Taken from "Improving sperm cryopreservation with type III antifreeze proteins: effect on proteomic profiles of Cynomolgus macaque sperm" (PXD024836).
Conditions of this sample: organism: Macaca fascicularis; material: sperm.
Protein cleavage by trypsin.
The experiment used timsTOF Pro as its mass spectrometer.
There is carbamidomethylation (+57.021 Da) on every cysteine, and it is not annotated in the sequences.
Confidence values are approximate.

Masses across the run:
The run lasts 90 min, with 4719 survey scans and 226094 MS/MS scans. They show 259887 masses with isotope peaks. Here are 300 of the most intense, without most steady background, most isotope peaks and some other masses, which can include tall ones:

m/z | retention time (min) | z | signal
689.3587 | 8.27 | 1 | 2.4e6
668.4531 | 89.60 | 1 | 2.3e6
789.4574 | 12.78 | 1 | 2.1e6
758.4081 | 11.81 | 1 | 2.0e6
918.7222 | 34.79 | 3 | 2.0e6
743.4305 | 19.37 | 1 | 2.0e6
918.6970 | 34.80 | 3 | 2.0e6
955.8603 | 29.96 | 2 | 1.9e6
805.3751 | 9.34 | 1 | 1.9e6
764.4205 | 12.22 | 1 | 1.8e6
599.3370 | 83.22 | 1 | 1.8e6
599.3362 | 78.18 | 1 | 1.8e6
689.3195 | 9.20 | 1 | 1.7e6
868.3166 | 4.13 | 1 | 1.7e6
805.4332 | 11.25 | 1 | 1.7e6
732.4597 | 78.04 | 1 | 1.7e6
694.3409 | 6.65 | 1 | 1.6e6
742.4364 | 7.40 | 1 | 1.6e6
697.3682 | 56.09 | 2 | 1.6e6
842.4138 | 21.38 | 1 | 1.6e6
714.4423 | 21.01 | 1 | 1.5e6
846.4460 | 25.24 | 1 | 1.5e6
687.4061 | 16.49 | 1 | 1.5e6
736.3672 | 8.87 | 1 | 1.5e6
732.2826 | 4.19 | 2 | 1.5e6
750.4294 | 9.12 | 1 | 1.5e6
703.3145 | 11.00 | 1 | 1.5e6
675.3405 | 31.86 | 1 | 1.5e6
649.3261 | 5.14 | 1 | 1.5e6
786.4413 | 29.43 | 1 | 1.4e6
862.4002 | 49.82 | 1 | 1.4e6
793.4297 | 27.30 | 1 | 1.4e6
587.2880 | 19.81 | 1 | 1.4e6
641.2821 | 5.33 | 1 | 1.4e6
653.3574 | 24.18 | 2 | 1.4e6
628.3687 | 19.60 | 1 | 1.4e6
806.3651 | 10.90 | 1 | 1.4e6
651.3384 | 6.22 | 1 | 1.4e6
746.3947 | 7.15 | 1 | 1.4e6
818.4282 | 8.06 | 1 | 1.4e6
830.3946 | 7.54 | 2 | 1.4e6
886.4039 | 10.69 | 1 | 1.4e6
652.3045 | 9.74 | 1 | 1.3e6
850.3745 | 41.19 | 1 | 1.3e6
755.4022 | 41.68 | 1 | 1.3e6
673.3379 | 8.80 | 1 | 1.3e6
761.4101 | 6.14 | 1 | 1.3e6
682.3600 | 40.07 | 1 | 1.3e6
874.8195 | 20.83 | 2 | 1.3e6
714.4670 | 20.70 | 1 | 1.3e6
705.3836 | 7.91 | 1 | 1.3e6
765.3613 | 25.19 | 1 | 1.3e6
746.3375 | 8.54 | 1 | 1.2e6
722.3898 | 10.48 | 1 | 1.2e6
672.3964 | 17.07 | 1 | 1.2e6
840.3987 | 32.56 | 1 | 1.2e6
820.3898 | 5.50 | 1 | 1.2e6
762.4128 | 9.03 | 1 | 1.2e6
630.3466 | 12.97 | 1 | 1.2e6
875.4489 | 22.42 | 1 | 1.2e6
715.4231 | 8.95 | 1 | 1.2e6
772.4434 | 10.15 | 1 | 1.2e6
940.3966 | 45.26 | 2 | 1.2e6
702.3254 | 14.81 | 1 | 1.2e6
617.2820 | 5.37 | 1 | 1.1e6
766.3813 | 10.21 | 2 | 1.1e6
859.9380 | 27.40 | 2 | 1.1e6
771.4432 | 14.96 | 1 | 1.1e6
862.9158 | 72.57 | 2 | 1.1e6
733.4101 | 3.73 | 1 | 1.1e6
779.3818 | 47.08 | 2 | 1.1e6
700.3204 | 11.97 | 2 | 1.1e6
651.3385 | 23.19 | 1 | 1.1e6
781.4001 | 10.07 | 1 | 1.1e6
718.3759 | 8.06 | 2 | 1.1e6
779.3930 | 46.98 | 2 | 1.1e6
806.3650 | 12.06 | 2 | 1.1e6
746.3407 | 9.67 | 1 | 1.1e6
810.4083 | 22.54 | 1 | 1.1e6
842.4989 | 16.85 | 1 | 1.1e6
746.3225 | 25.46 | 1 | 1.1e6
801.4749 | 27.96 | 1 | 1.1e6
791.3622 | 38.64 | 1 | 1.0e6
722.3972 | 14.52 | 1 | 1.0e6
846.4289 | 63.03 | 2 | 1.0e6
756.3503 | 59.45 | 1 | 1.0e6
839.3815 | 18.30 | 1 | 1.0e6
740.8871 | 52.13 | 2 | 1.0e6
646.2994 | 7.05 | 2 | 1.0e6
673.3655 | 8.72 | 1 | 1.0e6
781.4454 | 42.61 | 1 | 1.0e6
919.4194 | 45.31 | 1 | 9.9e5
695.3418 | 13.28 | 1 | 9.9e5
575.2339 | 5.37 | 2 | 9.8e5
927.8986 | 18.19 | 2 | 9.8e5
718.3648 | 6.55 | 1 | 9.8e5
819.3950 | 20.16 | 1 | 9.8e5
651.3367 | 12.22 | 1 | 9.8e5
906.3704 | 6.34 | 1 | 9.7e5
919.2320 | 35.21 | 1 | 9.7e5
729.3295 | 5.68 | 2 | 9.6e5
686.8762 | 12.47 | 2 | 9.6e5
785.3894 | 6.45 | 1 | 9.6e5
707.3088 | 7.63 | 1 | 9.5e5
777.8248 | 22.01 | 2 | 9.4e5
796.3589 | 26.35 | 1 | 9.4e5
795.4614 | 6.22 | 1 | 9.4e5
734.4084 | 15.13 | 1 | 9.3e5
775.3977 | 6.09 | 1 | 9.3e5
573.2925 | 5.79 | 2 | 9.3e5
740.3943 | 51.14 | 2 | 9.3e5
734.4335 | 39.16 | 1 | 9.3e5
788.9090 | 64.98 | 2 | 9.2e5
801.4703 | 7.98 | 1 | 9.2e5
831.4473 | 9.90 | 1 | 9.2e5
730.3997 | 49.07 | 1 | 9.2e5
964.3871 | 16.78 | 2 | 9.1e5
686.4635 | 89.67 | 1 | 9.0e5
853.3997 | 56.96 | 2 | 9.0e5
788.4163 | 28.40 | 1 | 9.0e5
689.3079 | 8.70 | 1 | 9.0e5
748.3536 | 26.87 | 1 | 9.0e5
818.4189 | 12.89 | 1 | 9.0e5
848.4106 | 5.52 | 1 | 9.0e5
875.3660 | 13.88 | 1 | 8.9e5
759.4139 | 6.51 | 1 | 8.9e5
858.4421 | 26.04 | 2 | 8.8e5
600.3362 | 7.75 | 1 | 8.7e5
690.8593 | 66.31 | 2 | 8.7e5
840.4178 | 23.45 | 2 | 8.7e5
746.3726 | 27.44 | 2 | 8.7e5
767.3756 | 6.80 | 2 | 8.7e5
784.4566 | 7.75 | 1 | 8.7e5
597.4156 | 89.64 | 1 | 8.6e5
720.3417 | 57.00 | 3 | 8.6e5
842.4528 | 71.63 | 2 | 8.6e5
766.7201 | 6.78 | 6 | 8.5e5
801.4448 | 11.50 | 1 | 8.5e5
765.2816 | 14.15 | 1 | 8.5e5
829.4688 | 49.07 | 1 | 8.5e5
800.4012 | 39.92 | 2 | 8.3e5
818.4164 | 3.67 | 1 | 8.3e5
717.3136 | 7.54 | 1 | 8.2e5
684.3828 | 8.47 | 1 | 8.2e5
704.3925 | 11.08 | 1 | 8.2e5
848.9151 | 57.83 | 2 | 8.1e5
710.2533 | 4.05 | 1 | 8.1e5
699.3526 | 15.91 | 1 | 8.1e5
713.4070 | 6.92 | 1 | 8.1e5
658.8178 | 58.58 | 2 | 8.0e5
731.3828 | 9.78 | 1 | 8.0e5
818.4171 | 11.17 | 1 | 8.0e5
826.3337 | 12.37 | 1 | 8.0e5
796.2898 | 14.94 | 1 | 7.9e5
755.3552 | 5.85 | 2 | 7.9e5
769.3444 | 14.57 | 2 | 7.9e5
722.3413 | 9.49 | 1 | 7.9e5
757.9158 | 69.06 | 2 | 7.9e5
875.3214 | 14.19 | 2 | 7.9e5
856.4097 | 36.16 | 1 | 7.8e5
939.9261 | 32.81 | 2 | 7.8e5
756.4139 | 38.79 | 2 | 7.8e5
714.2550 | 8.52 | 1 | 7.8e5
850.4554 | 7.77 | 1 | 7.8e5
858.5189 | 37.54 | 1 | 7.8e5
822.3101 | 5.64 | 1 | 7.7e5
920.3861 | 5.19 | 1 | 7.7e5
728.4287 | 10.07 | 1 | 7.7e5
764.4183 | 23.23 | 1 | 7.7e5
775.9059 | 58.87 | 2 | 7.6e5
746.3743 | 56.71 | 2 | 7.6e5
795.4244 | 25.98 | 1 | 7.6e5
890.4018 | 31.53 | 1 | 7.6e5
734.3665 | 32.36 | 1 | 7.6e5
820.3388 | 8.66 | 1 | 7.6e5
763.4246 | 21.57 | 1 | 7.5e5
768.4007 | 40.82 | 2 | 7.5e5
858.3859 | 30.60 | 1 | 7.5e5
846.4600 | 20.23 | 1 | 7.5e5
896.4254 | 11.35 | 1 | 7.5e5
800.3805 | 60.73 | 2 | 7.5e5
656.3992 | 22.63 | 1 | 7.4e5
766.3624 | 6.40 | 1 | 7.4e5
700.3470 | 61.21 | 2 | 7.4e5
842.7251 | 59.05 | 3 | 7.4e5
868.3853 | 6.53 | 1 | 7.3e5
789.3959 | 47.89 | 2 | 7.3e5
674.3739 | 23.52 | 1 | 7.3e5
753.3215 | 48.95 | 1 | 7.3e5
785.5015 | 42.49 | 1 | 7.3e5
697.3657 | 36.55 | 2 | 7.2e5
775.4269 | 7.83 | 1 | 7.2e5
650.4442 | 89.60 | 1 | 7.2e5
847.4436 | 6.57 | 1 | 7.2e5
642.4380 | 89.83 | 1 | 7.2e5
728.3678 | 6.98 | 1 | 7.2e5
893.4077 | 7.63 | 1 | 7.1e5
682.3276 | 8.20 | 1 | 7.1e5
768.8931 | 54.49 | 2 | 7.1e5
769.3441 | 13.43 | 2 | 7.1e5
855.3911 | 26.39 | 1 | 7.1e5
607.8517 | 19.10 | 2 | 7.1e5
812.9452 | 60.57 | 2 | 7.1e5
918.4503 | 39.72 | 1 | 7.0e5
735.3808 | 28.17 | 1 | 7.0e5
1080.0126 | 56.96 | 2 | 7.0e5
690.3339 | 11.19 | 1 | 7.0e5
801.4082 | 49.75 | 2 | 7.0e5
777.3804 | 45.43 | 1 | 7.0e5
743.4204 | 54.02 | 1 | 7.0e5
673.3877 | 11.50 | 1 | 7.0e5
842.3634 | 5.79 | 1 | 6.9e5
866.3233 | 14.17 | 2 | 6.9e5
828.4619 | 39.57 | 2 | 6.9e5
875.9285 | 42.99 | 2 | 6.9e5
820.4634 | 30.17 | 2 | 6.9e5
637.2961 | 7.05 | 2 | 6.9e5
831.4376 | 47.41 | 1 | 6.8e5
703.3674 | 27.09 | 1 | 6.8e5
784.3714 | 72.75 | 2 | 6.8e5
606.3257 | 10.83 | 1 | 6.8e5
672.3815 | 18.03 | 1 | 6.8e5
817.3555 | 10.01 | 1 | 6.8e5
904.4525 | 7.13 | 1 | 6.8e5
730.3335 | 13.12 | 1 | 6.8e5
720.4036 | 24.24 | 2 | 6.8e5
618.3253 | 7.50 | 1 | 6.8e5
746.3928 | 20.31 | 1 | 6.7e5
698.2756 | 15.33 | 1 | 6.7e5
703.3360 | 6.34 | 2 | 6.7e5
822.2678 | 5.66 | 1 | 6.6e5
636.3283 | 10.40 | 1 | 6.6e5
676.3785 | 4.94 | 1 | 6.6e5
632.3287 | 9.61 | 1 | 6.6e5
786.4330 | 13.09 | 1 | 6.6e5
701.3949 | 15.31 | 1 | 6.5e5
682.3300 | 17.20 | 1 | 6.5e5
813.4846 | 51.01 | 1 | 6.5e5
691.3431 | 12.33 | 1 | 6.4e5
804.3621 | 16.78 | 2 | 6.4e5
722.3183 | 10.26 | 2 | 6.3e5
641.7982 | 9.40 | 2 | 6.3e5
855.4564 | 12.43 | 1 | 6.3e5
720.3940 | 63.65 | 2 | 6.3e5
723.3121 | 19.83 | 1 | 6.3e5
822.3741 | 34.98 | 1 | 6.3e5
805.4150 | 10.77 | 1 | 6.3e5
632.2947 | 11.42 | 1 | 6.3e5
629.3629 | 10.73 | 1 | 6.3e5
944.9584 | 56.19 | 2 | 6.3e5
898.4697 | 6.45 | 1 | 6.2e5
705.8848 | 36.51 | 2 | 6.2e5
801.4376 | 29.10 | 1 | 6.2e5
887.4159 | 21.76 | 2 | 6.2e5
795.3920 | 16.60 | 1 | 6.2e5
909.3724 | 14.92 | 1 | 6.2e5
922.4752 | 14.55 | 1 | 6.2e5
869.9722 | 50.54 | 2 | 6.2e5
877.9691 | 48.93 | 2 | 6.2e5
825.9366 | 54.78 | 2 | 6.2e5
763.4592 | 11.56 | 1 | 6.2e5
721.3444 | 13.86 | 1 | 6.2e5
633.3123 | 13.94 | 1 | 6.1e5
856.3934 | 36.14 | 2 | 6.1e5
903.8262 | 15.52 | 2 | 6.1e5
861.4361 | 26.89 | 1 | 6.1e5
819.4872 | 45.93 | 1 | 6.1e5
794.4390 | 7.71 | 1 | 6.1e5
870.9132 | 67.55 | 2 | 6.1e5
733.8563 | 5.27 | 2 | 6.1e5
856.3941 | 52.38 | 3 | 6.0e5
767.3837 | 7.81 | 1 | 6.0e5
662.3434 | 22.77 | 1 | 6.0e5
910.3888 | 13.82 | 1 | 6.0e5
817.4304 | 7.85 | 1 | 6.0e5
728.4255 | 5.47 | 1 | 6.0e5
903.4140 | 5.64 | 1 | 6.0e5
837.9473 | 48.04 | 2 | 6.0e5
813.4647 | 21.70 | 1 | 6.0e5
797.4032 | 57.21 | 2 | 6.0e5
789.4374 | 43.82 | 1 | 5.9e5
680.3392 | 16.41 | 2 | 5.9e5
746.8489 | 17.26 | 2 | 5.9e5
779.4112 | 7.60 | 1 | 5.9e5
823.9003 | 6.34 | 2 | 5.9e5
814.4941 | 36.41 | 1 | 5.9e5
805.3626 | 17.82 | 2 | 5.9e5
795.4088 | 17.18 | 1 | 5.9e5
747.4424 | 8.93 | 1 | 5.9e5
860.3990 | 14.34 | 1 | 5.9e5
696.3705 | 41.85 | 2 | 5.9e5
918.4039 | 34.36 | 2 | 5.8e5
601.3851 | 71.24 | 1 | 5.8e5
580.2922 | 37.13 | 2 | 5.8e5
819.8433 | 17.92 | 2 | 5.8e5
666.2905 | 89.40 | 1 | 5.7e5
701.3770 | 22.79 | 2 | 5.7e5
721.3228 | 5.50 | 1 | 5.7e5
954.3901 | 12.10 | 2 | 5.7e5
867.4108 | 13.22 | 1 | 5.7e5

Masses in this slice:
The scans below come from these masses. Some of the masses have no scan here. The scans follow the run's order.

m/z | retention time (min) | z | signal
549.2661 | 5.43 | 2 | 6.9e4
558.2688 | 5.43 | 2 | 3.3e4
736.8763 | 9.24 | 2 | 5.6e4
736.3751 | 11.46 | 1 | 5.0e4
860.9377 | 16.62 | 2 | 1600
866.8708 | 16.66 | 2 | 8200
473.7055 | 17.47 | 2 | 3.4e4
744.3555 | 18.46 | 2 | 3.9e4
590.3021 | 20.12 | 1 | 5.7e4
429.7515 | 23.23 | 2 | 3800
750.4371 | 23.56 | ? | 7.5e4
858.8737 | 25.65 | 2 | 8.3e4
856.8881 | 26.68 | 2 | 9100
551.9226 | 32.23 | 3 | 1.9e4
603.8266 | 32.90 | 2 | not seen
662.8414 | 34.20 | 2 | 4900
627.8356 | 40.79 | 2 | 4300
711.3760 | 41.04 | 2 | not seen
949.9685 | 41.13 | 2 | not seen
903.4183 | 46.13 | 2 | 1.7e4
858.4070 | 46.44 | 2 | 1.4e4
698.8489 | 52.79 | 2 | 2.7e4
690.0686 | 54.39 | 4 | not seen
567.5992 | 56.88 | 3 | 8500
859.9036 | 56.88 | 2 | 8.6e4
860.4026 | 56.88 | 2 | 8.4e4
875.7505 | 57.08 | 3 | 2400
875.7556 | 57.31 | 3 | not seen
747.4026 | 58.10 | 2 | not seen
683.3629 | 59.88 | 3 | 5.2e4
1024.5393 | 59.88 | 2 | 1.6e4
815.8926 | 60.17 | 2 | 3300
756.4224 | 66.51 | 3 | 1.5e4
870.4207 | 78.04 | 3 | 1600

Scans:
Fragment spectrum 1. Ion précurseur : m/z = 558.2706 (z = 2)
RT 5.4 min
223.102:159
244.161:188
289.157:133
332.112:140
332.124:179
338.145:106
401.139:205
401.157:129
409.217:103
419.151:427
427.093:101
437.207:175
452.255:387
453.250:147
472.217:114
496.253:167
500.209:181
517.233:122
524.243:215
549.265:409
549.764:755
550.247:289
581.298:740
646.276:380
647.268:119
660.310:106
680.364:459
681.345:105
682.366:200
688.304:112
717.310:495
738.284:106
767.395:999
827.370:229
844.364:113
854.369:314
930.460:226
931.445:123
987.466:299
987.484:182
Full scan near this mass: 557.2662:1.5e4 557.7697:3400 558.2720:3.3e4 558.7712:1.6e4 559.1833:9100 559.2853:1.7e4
ID: QGYSVEAHPK (prob. 99%)
Fragment annotation: 767.395: y7, 549.764: precursor-NH3 2+, 581.298: y5, 717.310: b7-H2O, 680.364: y6, 419.151: b4-NH3, 549.265: precursor-H2O 2+, 452.255: y4, 646.276: b6-H2O, 854.369: b8-H2O, 930.460: y8, 244.161: y2, 987.484: y9, 332.124: b3-NH3, 437.207: VEAH internal, 517.233: b5-H2O, 647.268: b6-NH3, 338.145: EAH internal

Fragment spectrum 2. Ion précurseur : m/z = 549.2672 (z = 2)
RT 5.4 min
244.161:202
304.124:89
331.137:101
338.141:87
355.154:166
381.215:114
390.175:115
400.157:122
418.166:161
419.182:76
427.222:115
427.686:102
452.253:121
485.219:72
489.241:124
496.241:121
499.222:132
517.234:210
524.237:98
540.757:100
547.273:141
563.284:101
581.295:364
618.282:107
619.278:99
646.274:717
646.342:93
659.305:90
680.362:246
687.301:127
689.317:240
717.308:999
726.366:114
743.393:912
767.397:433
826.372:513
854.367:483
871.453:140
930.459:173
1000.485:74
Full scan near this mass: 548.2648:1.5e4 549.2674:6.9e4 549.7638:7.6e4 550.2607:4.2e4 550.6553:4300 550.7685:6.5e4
ID: unassigned

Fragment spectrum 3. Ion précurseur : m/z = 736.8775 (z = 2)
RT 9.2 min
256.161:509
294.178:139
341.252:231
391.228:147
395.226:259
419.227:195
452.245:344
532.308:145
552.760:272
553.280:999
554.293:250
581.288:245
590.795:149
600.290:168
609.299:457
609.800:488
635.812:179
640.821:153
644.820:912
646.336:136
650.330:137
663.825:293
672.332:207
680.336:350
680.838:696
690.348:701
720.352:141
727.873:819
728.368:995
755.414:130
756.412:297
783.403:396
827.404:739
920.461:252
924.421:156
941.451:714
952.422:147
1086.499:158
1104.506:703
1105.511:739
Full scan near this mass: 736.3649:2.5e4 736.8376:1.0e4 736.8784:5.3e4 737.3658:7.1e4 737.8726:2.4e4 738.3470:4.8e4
ID: LAALYNHHTGTFK (prob. 99%)
Fragment annotation: 728.368: precursor-NH3 2+, 644.820: y11 2+, 727.873: precursor-H2O 2+, 827.404: y7, 1105.511: y9 M+1, 941.451: y8, 1104.506: y9, 690.348: y6, 256.161: b3, 609.800: y10 2+ M+1, 609.299: y10 2+, 783.403: b7, 680.336: y12 2+, 452.245: y4, 663.825: b12 2+, 552.760: y9 2+, 395.226: y3, 920.461: b8, 581.288: b11-H2O 2+, 672.332: y6-H2O, 419.227: AALY internal, 635.812: y11-H2O 2+, 600.290: y10-H2O 2+, 1086.499: y9-H2O, 924.421: y8-NH3, 532.308: b5, 294.178: y2, 755.414: a7

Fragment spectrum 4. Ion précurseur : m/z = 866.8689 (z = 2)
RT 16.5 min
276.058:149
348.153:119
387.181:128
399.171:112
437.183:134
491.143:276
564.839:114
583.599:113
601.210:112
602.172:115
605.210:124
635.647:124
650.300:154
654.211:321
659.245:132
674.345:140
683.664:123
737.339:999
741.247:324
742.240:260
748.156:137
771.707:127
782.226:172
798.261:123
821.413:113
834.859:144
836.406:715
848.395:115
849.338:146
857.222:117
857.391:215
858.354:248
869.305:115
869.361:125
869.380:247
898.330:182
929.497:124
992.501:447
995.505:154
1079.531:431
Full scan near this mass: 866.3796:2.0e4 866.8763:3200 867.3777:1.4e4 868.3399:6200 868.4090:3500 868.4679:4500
ID: SQDCYSGVVSTTM[+15.9949]GPK (prob. 90%)
Fragment annotation: 737.339: y7, 836.406: y8, 992.501: y10, 1079.531: y11, 741.247: b6, 654.211: b5, 491.143: b4, 858.354: precursor-NH3 2+, 650.300: y6, 798.261: b7

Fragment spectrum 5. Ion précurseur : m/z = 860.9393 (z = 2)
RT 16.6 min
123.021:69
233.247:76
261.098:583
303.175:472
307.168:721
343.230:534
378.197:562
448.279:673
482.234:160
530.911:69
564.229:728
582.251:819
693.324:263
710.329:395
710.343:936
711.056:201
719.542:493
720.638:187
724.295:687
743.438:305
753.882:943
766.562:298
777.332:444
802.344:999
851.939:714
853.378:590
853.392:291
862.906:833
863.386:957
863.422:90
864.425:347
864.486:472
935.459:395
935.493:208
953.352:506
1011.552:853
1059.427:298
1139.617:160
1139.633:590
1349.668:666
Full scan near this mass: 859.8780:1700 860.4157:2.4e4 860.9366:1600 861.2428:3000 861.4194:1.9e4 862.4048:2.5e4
ID: VESHEKPQVAEALQR (prob. 55%); alternatively none of these (prob. 45%)
Fragment annotation: 710.343: b6, 1011.552: y9, 582.251: b5, 564.229: b5-H2O, 851.939: precursor-H2O 2+, 1139.633: y10, 303.175: y2, 935.459: b8, 693.324: b6-NH3, 482.234: SHEK internal

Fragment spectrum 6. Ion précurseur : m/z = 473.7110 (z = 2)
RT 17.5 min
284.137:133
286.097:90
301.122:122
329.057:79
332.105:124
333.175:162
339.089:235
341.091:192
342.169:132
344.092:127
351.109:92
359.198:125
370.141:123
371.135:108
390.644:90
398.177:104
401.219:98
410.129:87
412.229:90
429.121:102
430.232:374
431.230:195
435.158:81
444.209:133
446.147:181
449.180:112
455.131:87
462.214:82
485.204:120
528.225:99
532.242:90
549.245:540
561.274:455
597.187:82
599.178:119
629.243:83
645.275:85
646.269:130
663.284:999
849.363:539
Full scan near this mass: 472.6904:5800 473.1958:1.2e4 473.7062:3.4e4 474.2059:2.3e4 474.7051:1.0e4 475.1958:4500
ID: PWNSEDAK (prob. 99%)
Fragment annotation: 663.284: y6, 549.245: y5, 849.363: y7, 446.147: NSED internal, 333.175: y3, 444.209: y4-H2O, 284.137: b2, 332.105: SED internal, 485.204: b4, 398.177: b3, 645.275: y6-H2O, 462.214: y4

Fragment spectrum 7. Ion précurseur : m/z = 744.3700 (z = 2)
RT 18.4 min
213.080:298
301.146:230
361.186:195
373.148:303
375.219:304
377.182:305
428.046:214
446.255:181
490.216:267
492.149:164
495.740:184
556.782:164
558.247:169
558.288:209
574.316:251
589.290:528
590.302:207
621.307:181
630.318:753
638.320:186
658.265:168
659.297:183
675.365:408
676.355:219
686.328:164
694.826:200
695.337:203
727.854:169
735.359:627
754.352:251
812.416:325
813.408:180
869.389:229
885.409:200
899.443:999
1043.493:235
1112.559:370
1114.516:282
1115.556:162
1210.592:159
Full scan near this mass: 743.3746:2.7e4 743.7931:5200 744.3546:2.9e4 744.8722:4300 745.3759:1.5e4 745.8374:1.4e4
ID: VEFNVSHTQALDK (prob. 99%)
Fragment annotation: 899.443: y8, 630.318: y11 2+, 735.359: precursor-H2O 2+, 589.290: b5, 675.365: y6, 1112.559: y10, 812.416: y7, 375.219: y3, 490.216: b4, 574.316: y5, 301.146: NVS internal, 694.826: y12 2+, 659.297: b6-NH3, 446.255: y4, 621.307: y11-H2O 2+, 556.782: y10 2+, 686.328: y12-NH3 2+

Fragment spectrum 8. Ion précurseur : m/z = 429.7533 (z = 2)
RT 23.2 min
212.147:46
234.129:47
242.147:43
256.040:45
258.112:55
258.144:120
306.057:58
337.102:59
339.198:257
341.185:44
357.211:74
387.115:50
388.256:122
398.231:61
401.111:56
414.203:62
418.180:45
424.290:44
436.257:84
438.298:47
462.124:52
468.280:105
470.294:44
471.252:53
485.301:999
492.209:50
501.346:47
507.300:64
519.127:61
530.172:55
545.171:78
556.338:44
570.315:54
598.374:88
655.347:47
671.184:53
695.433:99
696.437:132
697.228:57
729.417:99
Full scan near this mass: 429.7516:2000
ID: YPLPLQK (prob. 70%); alternatively none of these (prob. 30%)
Fragment annotation: 485.301: y4, 388.256: y3, 258.144: y2-NH3, 468.280: y4-NH3, 695.433: y6, 471.252: b4

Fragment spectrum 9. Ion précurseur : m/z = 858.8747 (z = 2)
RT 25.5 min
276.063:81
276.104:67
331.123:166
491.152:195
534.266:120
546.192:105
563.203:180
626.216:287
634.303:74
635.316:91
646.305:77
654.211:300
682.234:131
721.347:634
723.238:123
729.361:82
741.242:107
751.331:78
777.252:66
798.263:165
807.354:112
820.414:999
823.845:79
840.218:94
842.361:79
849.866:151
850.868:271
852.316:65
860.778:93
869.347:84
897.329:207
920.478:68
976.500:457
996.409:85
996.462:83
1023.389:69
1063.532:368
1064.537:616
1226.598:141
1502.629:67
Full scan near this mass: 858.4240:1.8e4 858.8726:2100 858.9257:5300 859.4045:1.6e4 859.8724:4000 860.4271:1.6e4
Compared with scan 4, the neutral mass is about 15.99 Da lighter. Shared peaks include scan 4's b4, b5, b6 and b7. Shifted by that mass: scan 4's y7 to 721.347, y8 to 820.414, y10 to 976.500, y11 to 1063.532.
ID: SQDCYSGVVSTTMGPK (prob. 99%)
Fragment annotation: 820.414: y8, 721.347: y7, 976.500: y10, 1063.532: y11, 654.211: b5, 626.216: a5, 897.329: b8, 491.152: b4, 331.123: b3, 798.263: b7, 849.866: precursor-H2O 2+, 1226.598: y12, 723.238: b6-H2O, 741.242: b6, 996.409: b9, 276.063: DC internal, 751.331: y14 2+

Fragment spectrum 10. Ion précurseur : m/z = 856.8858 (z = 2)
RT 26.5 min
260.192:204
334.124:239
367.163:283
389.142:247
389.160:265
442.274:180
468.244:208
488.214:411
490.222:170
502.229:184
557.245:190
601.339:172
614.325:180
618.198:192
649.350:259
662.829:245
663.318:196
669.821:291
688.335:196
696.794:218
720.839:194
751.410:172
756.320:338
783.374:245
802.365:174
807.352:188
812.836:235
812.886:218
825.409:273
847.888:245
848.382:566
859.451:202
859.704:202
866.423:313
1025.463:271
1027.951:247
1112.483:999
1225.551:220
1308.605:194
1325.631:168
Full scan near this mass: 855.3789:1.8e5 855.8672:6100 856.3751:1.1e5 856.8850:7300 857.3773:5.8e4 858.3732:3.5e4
ID: VCEVLSCDHNGGLPR (prob. 80%); alternatively none of these (prob. 20%)
Fragment annotation: 1112.483: y10, 848.382: precursor-NH3 2+, 488.214: b4, 1025.463: y9, 389.142: b3, 662.829: y12 2+, 847.888: precursor-H2O 2+, 1225.551: y11, 688.335: b6, 807.352: y14 2+, 502.229: CEVL internal, 442.274: y4

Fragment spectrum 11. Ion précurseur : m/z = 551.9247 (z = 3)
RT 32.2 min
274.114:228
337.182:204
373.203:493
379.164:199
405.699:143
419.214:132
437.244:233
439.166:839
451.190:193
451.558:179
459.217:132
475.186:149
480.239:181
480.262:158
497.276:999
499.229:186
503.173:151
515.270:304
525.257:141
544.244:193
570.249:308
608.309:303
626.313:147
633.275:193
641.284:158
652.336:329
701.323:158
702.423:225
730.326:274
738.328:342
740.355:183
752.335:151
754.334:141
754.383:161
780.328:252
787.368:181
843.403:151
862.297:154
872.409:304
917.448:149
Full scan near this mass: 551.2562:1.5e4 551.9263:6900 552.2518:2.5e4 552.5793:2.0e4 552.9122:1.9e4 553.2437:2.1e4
ID: DWHLWYTHAAPEK (prob. 99%)
Fragment annotation: 439.166: b3, 373.203: y3, 738.328: b5, 652.336: y6, 570.249: b8 2+, 515.270: y5, 608.309: y10 2+, 274.114: a2, 451.190: b6 2+, 451.558: y11 3+, 641.284: b10 2+, 754.334: b12 2+

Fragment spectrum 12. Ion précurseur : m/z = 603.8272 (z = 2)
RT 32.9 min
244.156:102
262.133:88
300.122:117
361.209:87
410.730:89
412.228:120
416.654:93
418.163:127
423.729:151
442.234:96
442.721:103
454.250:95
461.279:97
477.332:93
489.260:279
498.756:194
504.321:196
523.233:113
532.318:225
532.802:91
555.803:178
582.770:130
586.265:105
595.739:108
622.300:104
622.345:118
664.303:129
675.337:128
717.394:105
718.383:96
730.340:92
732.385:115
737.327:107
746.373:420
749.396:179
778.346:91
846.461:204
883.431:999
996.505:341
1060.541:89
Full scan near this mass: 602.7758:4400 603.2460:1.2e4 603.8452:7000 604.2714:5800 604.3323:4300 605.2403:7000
ID: PLLHAWQVDK (prob. 99%)
Fragment annotation: 883.431: y7, 746.373: y6, 996.505: y8, 489.260: y4, 532.318: b5, 504.321: a5, 498.756: y8 2+, 423.729: b7 2+, 675.337: y5, 523.233: HAWQ internal, 461.279: b4, 1060.541: b9, 262.133: y2

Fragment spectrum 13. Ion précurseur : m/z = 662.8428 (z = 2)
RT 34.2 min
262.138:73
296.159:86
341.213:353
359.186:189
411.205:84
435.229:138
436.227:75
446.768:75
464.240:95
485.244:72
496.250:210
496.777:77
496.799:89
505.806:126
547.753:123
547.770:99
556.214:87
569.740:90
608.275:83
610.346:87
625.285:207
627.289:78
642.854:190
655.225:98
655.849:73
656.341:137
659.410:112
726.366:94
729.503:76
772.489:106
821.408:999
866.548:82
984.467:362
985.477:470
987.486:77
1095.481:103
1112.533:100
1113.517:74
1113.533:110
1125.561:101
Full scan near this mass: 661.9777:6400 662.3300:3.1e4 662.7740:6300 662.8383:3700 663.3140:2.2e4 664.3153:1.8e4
ID: LVQYPVEHPDK (prob. 99%)
Fragment annotation: 821.408: y7, 984.467: y8, 341.213: b3, 496.250: y4, 625.285: y5, 359.186: y3, 1113.533: y9 M+1, 1095.481: y9-NH3, 1112.533: y9, 547.770: y9-H2O 2+, 411.205: y7 2+, 608.275: y5-NH3, 262.138: y2

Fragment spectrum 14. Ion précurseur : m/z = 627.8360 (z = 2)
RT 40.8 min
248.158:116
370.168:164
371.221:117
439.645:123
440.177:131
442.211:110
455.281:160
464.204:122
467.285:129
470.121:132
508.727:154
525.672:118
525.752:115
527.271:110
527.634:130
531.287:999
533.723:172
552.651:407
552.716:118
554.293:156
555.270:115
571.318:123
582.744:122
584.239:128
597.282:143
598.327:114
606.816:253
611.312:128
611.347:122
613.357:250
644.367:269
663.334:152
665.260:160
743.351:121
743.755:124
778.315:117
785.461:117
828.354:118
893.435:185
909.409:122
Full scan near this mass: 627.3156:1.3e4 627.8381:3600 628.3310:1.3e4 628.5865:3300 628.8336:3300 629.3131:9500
ID: GGPSQALIPWTK (prob. 90%)
Fragment annotation: 531.287: y4, 644.367: y5, 611.312: b7, 248.158: y2

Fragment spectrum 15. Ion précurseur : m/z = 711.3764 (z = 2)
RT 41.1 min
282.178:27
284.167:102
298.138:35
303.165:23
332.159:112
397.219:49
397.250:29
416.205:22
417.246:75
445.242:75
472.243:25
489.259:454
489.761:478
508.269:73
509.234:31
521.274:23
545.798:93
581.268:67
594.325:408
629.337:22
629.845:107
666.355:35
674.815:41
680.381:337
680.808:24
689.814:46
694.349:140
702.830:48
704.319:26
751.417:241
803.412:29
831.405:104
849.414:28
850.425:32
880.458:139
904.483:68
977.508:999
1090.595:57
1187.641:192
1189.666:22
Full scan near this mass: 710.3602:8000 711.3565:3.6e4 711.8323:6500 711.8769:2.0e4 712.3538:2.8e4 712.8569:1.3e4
ID: YAPLPEAPWIHK (prob. 99%)
Fragment annotation: 977.508: y8, 489.761: y8 2+ M+1, 489.259: y8 2+, 594.325: y10 2+, 680.381: y5, 751.417: y6, 1187.641: y10, 694.349: PEAPWI internal, 880.458: y7, 332.159: b3, 629.845: y11 2+, 284.167: y2, 545.798: y9 2+, 417.246: a4, 445.242: b4, 508.269: PLPEA internal, 581.268: PEAPW internal, 1090.595: y9, 397.219: PWI internal, 298.138: PEA internal, 397.250: y3, 282.178: APL internal

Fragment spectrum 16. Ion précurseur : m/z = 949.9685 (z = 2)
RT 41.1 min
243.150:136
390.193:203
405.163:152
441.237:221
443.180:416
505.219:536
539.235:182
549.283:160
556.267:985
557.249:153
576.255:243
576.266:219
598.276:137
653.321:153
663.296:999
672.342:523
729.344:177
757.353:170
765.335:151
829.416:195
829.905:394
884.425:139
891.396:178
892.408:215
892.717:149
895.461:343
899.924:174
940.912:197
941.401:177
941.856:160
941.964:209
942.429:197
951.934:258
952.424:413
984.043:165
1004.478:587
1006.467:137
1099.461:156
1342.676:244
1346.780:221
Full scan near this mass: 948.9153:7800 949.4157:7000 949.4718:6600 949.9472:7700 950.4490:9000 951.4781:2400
ID: LQAQDPQILDISADQDK picked at isotope +1 (prob. 90%)
Fragment annotation: 663.296: y6, 556.267: b5, 1004.478: y9, 505.219: y4, 1342.676: y12, 441.237: b4, 576.266: y5, 390.193: y3, 539.235: b5-NH3, 891.396: y8, 729.344: y13 2+, 653.321: b6, 884.425: y16-NH3 2+

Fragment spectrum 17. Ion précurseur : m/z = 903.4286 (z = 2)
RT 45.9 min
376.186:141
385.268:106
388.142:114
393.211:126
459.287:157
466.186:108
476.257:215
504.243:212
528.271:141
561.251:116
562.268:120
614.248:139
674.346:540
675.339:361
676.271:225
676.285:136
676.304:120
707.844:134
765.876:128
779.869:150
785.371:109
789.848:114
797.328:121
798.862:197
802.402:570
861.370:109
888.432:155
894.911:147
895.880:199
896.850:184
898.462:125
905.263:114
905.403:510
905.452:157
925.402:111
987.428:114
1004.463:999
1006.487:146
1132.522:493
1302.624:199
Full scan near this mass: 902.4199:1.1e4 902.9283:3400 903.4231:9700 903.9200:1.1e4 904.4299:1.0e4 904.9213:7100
ID: FEVQGLQPNGDEMTLK (prob. 90%)
Fragment annotation: 1004.463: y9, 802.402: b7, 674.346: b6, 1132.522: y10, 504.243: b4, 1302.624: y12, 376.186: b3, 987.428: y9-NH3, 785.371: b7-NH3

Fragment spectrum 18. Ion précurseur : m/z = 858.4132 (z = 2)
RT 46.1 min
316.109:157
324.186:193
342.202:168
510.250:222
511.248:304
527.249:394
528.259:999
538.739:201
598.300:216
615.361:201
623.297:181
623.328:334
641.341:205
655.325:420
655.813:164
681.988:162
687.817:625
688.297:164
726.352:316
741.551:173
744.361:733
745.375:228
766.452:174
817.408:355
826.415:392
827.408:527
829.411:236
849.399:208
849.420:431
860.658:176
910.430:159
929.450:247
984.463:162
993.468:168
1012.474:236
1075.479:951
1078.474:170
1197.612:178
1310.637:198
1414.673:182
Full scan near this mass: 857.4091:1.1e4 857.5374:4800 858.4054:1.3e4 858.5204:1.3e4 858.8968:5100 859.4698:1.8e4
ID: EVIDAIM[+15.9949]TTAQSHQR (prob. 99%)
Fragment annotation: 528.259: b5, 1075.479: y9, 744.361: y13 2+, 687.817: y12 2+, 827.408: y7, 849.420: precursor-H2O 2+, 655.325: y5, 826.415: precursor-CH4SO 2+, 623.328: b6-H2O, 726.352: y6, 510.250: b5-H2O, 641.341: b6, 1310.637: y12-CH4SO, 324.186: b3-H2O, 342.202: b3, 910.430: y8-H2O

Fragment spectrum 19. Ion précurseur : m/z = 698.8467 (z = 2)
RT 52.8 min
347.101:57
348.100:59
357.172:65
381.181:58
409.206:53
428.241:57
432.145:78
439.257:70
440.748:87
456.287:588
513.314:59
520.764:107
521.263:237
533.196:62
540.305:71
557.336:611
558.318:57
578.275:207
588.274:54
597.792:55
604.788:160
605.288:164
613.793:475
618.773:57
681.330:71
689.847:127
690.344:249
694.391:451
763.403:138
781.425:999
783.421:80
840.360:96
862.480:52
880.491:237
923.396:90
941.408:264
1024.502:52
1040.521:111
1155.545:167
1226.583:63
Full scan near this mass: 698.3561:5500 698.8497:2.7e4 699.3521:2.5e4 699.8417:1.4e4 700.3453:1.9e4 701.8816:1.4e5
ID: GIADCVSHTPALR (prob. 99%)
Fragment annotation: 781.425: y7, 557.336: y5, 456.287: y4, 613.793: y11 2+, 694.391: y6, 941.408: b9, 880.491: y8, 578.275: y10 2+, 1155.545: y10, 605.288: y11-NH3 2+, 604.788: y11-H2O 2+, 763.403: y7-H2O, 689.847: precursor-H2O 2+, 1040.521: y9, 520.764: y9 2+, 840.360: b8, 923.396: b9-H2O, 440.748: y8 2+, 540.305: y5-NH3, 439.257: y4-NH3, 357.172: b4, 1226.583: y11, 347.101: ADC internal, 862.480: y8-H2O

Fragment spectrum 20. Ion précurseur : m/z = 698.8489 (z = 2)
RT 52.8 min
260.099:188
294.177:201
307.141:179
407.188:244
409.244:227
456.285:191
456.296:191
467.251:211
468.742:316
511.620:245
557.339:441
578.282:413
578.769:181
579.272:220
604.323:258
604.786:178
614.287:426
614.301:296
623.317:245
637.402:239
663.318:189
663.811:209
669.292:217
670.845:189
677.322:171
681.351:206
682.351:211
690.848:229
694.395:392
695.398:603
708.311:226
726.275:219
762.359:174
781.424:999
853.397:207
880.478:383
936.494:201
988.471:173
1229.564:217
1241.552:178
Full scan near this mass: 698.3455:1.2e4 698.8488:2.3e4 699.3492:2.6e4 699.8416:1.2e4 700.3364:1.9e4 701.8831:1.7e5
The same precursor as scan 19 and at about the same time. Recurring here: scan 19's y4, y5, y6, y7 and y10 2+.
ID: GIADCVSHTPALR (prob. 80%); alternatively none of these (prob. 20%)
Fragment annotation: 781.424: y7, 557.339: y5, 578.282: y10 2+, 694.395: y6, 456.296: y4, 604.786: y11-H2O 2+

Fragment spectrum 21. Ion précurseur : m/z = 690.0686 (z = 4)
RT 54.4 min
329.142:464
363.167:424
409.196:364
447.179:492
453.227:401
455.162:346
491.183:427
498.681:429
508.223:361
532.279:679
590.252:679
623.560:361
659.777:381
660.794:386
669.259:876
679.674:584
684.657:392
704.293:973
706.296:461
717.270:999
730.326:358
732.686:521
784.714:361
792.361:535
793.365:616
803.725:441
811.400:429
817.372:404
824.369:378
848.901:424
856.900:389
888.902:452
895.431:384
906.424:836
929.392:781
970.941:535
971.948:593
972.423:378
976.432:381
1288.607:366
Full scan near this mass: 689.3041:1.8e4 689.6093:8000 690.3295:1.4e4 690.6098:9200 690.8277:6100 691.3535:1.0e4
ID: QCTTVNLEDLVVAHHEM[+15.9949]GHIQYF (prob. 85%); alternatively none of these (prob. 15%)
Fragment annotation: 704.293: b6, 906.424: y15 2+, 929.392: b8-NH3, 590.252: b5, 792.361: y13 2+, 970.941: y16 2+, 329.142: y2, 491.183: b4, 848.901: y14 2+, 817.372: b7, 976.432: y8-CH4SO

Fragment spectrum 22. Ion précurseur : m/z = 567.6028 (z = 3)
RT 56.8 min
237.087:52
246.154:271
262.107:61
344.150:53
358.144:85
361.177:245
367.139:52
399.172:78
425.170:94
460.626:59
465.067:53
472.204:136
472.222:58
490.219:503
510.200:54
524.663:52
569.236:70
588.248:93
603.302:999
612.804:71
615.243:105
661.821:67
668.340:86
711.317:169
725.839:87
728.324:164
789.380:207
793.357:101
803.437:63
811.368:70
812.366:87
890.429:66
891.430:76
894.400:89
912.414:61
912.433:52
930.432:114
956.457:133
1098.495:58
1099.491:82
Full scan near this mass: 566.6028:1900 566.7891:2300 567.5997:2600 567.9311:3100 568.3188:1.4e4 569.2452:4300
ID: DTFNHLT[-18.0106]TWLEDAR (prob. 85%); alternatively none of these (prob. 15%)
Fragment annotation: 603.302: y5, 490.219: y4, 246.154: y2, 361.177: y3, 789.380: y6, 711.317: b6-NH3, 728.324: b6, 472.204: y4-H2O, 615.243: b5, 793.357: b7-H2O, 894.400: b8-H2O, 399.172: FNH internal, 811.368: b7, 890.429: y7, 912.414: b8, 1098.495: b9, 344.150: y3-NH3

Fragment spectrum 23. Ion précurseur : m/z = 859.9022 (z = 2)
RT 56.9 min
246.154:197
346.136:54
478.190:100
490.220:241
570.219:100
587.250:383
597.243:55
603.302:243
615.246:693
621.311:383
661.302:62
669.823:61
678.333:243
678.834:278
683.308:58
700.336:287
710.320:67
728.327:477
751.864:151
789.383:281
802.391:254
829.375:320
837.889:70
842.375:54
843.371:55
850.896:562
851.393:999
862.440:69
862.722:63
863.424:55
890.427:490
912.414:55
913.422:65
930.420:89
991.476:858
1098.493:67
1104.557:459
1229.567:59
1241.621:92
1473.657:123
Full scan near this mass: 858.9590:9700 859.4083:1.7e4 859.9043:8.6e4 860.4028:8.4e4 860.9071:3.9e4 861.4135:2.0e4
Against scan 22, the neutral mass is about 18.00 Da heavier. Recurring here: scan 22's b5, b6, y2, y4, y5, y6 and y7. Moved by the same mass: that scan's b7 to 829.375, b8 to 930.420.
ID: DTFNHLTTWLEDAR (prob. 99%)
Fragment annotation: 851.393: precursor-NH3 2+, 991.476: y8, 615.246: b5, 850.896: precursor-H2O 2+, 890.427: y7, 728.327: b6, 1104.557: y9, 587.250: a5, 621.311: y10 2+, 829.375: b7, 700.336: a6, 789.383: y6, 678.834: y11 2+ M+1, 802.391: y13 2+, 603.302: y5, 678.333: y11 2+, 490.220: y4, 246.154: y2, 751.864: y12 2+, 1473.657: b12, 478.190: b4, 1241.621: y10, 930.420: b8, 1098.493: b9-H2O, 710.320: b6-H2O, 913.422: b8-H2O M+1, 669.823: y11-NH3 2+, 912.414: b8-H2O, 346.136: b3-H2O

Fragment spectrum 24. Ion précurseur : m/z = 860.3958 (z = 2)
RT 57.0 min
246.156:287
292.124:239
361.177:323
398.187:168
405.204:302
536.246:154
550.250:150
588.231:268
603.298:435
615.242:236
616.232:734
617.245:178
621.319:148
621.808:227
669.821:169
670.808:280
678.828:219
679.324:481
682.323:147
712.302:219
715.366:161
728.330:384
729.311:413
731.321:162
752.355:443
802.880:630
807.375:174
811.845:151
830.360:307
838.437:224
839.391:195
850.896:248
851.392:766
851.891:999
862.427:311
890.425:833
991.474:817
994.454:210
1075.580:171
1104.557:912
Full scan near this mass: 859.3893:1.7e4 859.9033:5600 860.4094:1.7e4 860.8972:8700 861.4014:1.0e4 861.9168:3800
Relative to scan 23, this peptide measures about 0.99 Da heavier. The peaks in common include scan 23's y2, y5, y7, y8, y9 and y10 2+. Shifted by that mass, divided by the ion's charge: scan 23's b5 to 616.232, b6 to 729.311, b7 to 830.360, y11 2+ to 678.828, y12 2+ to 752.355.
ID: DTFN[+0.9840]HLTTWLEDAR (prob. 95%)
Fragment annotation: 851.891: precursor-NH3 2+, 1104.557: y9, 890.425: y7, 991.474: y8, 851.392: precursor-H2O 2+, 616.232: b5, 802.880: y13 2+, 752.355: y12 2+, 603.298: y5, 729.311: b6, 361.177: y3, 830.360: b7, 246.156: y2, 588.231: a5, 678.828: y11 2+, 669.821: y11-H2O 2+, 621.319: y10 2+

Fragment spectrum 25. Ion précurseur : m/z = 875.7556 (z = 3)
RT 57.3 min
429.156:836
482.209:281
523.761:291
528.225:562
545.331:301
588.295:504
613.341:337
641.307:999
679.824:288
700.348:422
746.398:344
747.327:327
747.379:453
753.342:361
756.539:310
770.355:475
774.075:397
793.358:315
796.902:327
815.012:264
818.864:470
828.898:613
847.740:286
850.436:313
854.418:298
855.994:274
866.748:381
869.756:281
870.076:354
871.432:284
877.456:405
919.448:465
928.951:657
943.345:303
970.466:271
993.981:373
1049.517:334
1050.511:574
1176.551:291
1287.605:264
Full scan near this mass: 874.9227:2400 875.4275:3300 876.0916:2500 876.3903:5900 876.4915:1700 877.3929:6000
ID: SPDEVLESIYGLM[+15.9949]EGKDPATTGATK (prob. 90%)
Fragment annotation: 641.307: b6, 429.156: b4, 528.225: b5, 588.295: y12 2+, 770.355: b7, 919.448: y18-H2O 2+, 870.076: precursor-NH3 3+, 746.398: y8, 1049.517: y20 2+, 854.418: precursor-CH4SO 3+, 869.756: precursor-H2O 3+, 970.466: b9

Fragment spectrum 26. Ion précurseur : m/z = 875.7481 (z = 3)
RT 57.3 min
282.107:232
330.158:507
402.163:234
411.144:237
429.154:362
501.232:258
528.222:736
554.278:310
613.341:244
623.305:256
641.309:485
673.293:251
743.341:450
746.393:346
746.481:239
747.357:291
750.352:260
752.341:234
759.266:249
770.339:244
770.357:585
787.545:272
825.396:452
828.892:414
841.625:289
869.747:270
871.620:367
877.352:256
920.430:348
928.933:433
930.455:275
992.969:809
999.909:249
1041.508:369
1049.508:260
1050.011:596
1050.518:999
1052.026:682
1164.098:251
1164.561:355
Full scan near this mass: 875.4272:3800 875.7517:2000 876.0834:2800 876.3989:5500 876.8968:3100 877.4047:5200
The same precursor as scan 25 and at about the same time. Shared peaks include that scan's b4, b5, b6, b7, y8 and y20 2+.
ID: SPDEVLESIYGLM[+15.9949]EGKDPATTGATK (prob. 60%); alternatively none of these (prob. 40%)
Fragment annotation: 1050.518: y20 2+ M+2, 992.969: y19 2+, 528.222: b5, 1050.011: y20 2+ M+1, 770.357: b7, 330.158: LES internal, 641.309: b6, 429.154: b4, 746.393: y8, 554.278: PDEVL internal, 869.747: precursor-H2O 3+, 1049.508: y20 2+, 411.144: b4-H2O, 752.341: b7-H2O, 282.107: b3-H2O

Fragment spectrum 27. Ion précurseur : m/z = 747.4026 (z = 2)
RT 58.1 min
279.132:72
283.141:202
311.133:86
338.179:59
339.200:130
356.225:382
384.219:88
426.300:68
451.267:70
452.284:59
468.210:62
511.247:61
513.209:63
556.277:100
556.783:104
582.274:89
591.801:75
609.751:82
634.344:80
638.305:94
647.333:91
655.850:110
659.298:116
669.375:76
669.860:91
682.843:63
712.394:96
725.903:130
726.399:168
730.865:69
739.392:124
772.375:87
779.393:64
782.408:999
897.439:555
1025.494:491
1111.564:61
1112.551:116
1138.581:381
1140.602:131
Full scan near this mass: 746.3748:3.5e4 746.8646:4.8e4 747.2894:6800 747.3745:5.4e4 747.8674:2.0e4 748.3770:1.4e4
ID: LAK[+43.0058]LQDPFSLYR (prob. 85%); alternatively none of these (prob. 15%)
Fragment annotation: 782.408: y6, 897.439: y7, 1025.494: y8, 356.225: b3, 1138.581: y9, 339.200: b3-NH3, 712.394: b6, 451.267: y3, 511.247: FSLY internal, 338.179: y2, 452.284: b4-NH3

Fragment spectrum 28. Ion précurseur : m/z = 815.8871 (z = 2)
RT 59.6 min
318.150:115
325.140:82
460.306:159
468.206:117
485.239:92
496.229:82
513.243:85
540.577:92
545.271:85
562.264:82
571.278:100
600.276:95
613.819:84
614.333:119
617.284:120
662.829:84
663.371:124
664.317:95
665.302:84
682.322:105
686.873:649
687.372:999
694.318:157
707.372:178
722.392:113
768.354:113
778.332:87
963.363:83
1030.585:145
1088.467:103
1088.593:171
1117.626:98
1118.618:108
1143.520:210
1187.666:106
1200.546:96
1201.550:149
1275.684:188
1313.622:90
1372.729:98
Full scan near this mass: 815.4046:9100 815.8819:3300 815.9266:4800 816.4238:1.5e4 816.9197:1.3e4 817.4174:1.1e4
ID: GLM[+15.9949]LGEFVDDYTVR (prob. 75%); alternatively none of these (prob. 25%)
Fragment annotation: 1143.520: y9, 617.284: b6, 318.150: b3, 768.354: y6, 1200.546: y10, 1313.622: y11

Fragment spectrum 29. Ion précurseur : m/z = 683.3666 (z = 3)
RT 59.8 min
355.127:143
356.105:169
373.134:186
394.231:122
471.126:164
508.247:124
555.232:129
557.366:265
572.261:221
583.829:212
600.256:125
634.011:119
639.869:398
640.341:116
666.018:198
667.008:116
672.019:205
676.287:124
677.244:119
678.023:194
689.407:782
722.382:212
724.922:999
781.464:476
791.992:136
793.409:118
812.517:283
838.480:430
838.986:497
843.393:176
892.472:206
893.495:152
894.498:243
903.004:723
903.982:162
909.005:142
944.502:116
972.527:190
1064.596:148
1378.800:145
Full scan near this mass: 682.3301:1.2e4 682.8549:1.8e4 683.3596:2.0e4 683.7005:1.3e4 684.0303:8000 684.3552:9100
ID: DQENLAVITDHGVVPLLSK (prob. 99%)
Fragment annotation: 724.922: y14 2+, 689.407: y13 2+, 903.004: y17 2+, 838.986: y16 2+ M+1, 781.464: y15 2+, 838.480: y16 2+, 639.869: y12 2+, 812.517: y8, 557.366: y5, 894.498: y17-NH3 2+, 572.261: a5, 373.134: b3, 356.105: b3-NH3, 1064.596: y10, 355.127: b3-H2O, 600.256: b5

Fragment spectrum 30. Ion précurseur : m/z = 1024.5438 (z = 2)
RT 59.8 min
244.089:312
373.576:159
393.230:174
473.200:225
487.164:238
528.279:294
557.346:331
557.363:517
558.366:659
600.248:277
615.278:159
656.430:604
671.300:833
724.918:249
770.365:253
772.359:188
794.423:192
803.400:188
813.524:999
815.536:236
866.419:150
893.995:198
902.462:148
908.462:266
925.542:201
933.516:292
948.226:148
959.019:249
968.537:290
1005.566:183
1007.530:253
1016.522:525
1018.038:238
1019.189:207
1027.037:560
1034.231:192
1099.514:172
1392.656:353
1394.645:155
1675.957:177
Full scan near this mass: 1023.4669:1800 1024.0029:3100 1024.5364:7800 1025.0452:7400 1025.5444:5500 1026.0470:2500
The same neutral mass as scan 29, in a different charge state and at about the same time. Shared peaks include that scan's b5, y5 and y14 2+.
ID: DQENLAVITDHGVVPLLSK (prob. 90%)
Fragment annotation: 671.300: b6, 656.430: y6, 557.363: y5, 1392.656: b13, 244.089: b2, 600.248: b5, 770.365: b7, 724.918: y14 2+, 487.164: b4, 893.995: y17-H2O 2+, 1675.957: y16, 1099.514: b10, 866.419: b8-NH3

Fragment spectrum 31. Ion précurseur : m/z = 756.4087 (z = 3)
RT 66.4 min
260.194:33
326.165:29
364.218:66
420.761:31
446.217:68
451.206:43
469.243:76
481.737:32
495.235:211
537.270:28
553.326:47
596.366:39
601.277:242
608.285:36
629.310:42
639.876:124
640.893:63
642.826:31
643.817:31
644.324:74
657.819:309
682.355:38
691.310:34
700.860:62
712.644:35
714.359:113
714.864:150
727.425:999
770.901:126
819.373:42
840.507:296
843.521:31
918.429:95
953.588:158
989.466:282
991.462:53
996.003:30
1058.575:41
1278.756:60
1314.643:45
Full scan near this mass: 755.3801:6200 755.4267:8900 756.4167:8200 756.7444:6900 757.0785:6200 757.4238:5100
ID: GPGDNLHQVAPDLLLPEQIIK (prob. 90%)
Fragment annotation: 727.425: y6, 657.819: b13 2+, 840.507: y7, 989.466: b10, 601.277: b12 2+, 495.235: b10 2+, 953.588: y8, 714.864: b14 2+ M+1, 770.901: b15 2+, 639.876: y11 2+, 714.359: b14 2+, 918.429: b9, 364.218: y6 2+, 1278.756: y11, 1314.643: b13, 451.206: b9-NH3 2+, 819.373: b8, 691.310: b7, 260.194: y2, 420.761: y7 2+, 996.003: b19-NH3 2+, 326.165: PDL internal

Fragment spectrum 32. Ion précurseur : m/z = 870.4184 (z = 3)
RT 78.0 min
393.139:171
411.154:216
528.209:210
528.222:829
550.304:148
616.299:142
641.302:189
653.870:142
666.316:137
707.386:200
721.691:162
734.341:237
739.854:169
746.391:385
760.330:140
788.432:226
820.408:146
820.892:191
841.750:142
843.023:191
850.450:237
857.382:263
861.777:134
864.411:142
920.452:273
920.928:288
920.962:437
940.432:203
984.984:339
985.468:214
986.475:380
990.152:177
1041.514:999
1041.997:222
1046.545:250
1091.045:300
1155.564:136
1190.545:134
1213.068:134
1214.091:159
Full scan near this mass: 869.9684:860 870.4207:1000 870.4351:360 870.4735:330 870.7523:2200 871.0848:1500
Against scan 25, the neutral mass is about 16.01 Da lighter. The peaks in common include that scan's b5, b6 and y8. Shifted by that mass, divided by the ion's charge: scan 25's y20 2+ to 1041.514.
ID: SPDEVLESIYGLMEGKDPATTGATK (prob. 90%)
Fragment annotation: 1041.514: y20 2+, 528.222: b5, 746.391: y8, 984.984: y19 2+, 1091.045: y21 2+, 920.452: y18 2+, 857.382: b8, 1046.545: y11, 411.154: b4-H2O, 641.302: b6, 820.408: y16 2+, 864.411: precursor-H2O 3+, 1155.564: y22 2+, 1190.545: b11, 1213.068: y23 2+

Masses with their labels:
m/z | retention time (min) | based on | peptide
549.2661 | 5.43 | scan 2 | no label
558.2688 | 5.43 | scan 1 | QGYSVEAHPK
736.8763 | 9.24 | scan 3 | LAALYNHHTGTFK
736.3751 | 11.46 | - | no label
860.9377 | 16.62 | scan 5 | VESHEKPQVAEALQR (uncertain)
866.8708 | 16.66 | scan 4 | SQDCYSGVVSTTM[+15.9949]GPK
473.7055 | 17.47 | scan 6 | PWNSEDAK
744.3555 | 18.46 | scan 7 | VEFNVSHTQALDK
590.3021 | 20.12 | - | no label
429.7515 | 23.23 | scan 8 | YPLPLQK (uncertain)
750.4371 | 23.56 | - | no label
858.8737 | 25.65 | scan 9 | SQDCYSGVVSTTMGPK
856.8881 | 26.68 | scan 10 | VCEVLSCDHNGGLPR (uncertain)
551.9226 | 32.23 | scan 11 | DWHLWYTHAAPEK
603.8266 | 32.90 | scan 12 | PLLHAWQVDK
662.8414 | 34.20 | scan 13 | LVQYPVEHPDK
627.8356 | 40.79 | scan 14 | GGPSQALIPWTK
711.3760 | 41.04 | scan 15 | YAPLPEAPWIHK
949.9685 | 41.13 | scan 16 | LQAQDPQILDISADQDK picked at isotope +1
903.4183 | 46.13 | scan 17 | FEVQGLQPNGDEMTLK
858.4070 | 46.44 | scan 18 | EVIDAIM[+15.9949]TTAQSHQR
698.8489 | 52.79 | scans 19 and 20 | GIADCVSHTPALR
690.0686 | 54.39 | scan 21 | QCTTVNLEDLVVAHHEM[+15.9949]GHIQYF
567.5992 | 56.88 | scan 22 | DTFNHLT[-18.0106]TWLEDAR
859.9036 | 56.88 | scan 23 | DTFNHLTTWLEDAR
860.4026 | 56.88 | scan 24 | DTFN[+0.9840]HLTTWLEDAR
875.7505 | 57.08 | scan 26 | SPDEVLESIYGLM[+15.9949]EGKDPATTGATK (uncertain)
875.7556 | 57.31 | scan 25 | SPDEVLESIYGLM[+15.9949]EGKDPATTGATK
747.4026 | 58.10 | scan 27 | LAK[+43.0058]LQDPFSLYR
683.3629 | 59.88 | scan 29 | DQENLAVITDHGVVPLLSK
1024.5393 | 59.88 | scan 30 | DQENLAVITDHGVVPLLSK
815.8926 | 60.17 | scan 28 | GLM[+15.9949]LGEFVDDYTVR (uncertain)
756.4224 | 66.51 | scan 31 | GPGDNLHQVAPDLLLPEQIIK
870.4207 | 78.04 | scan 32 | SPDEVLESIYGLMEGKDPATTGATK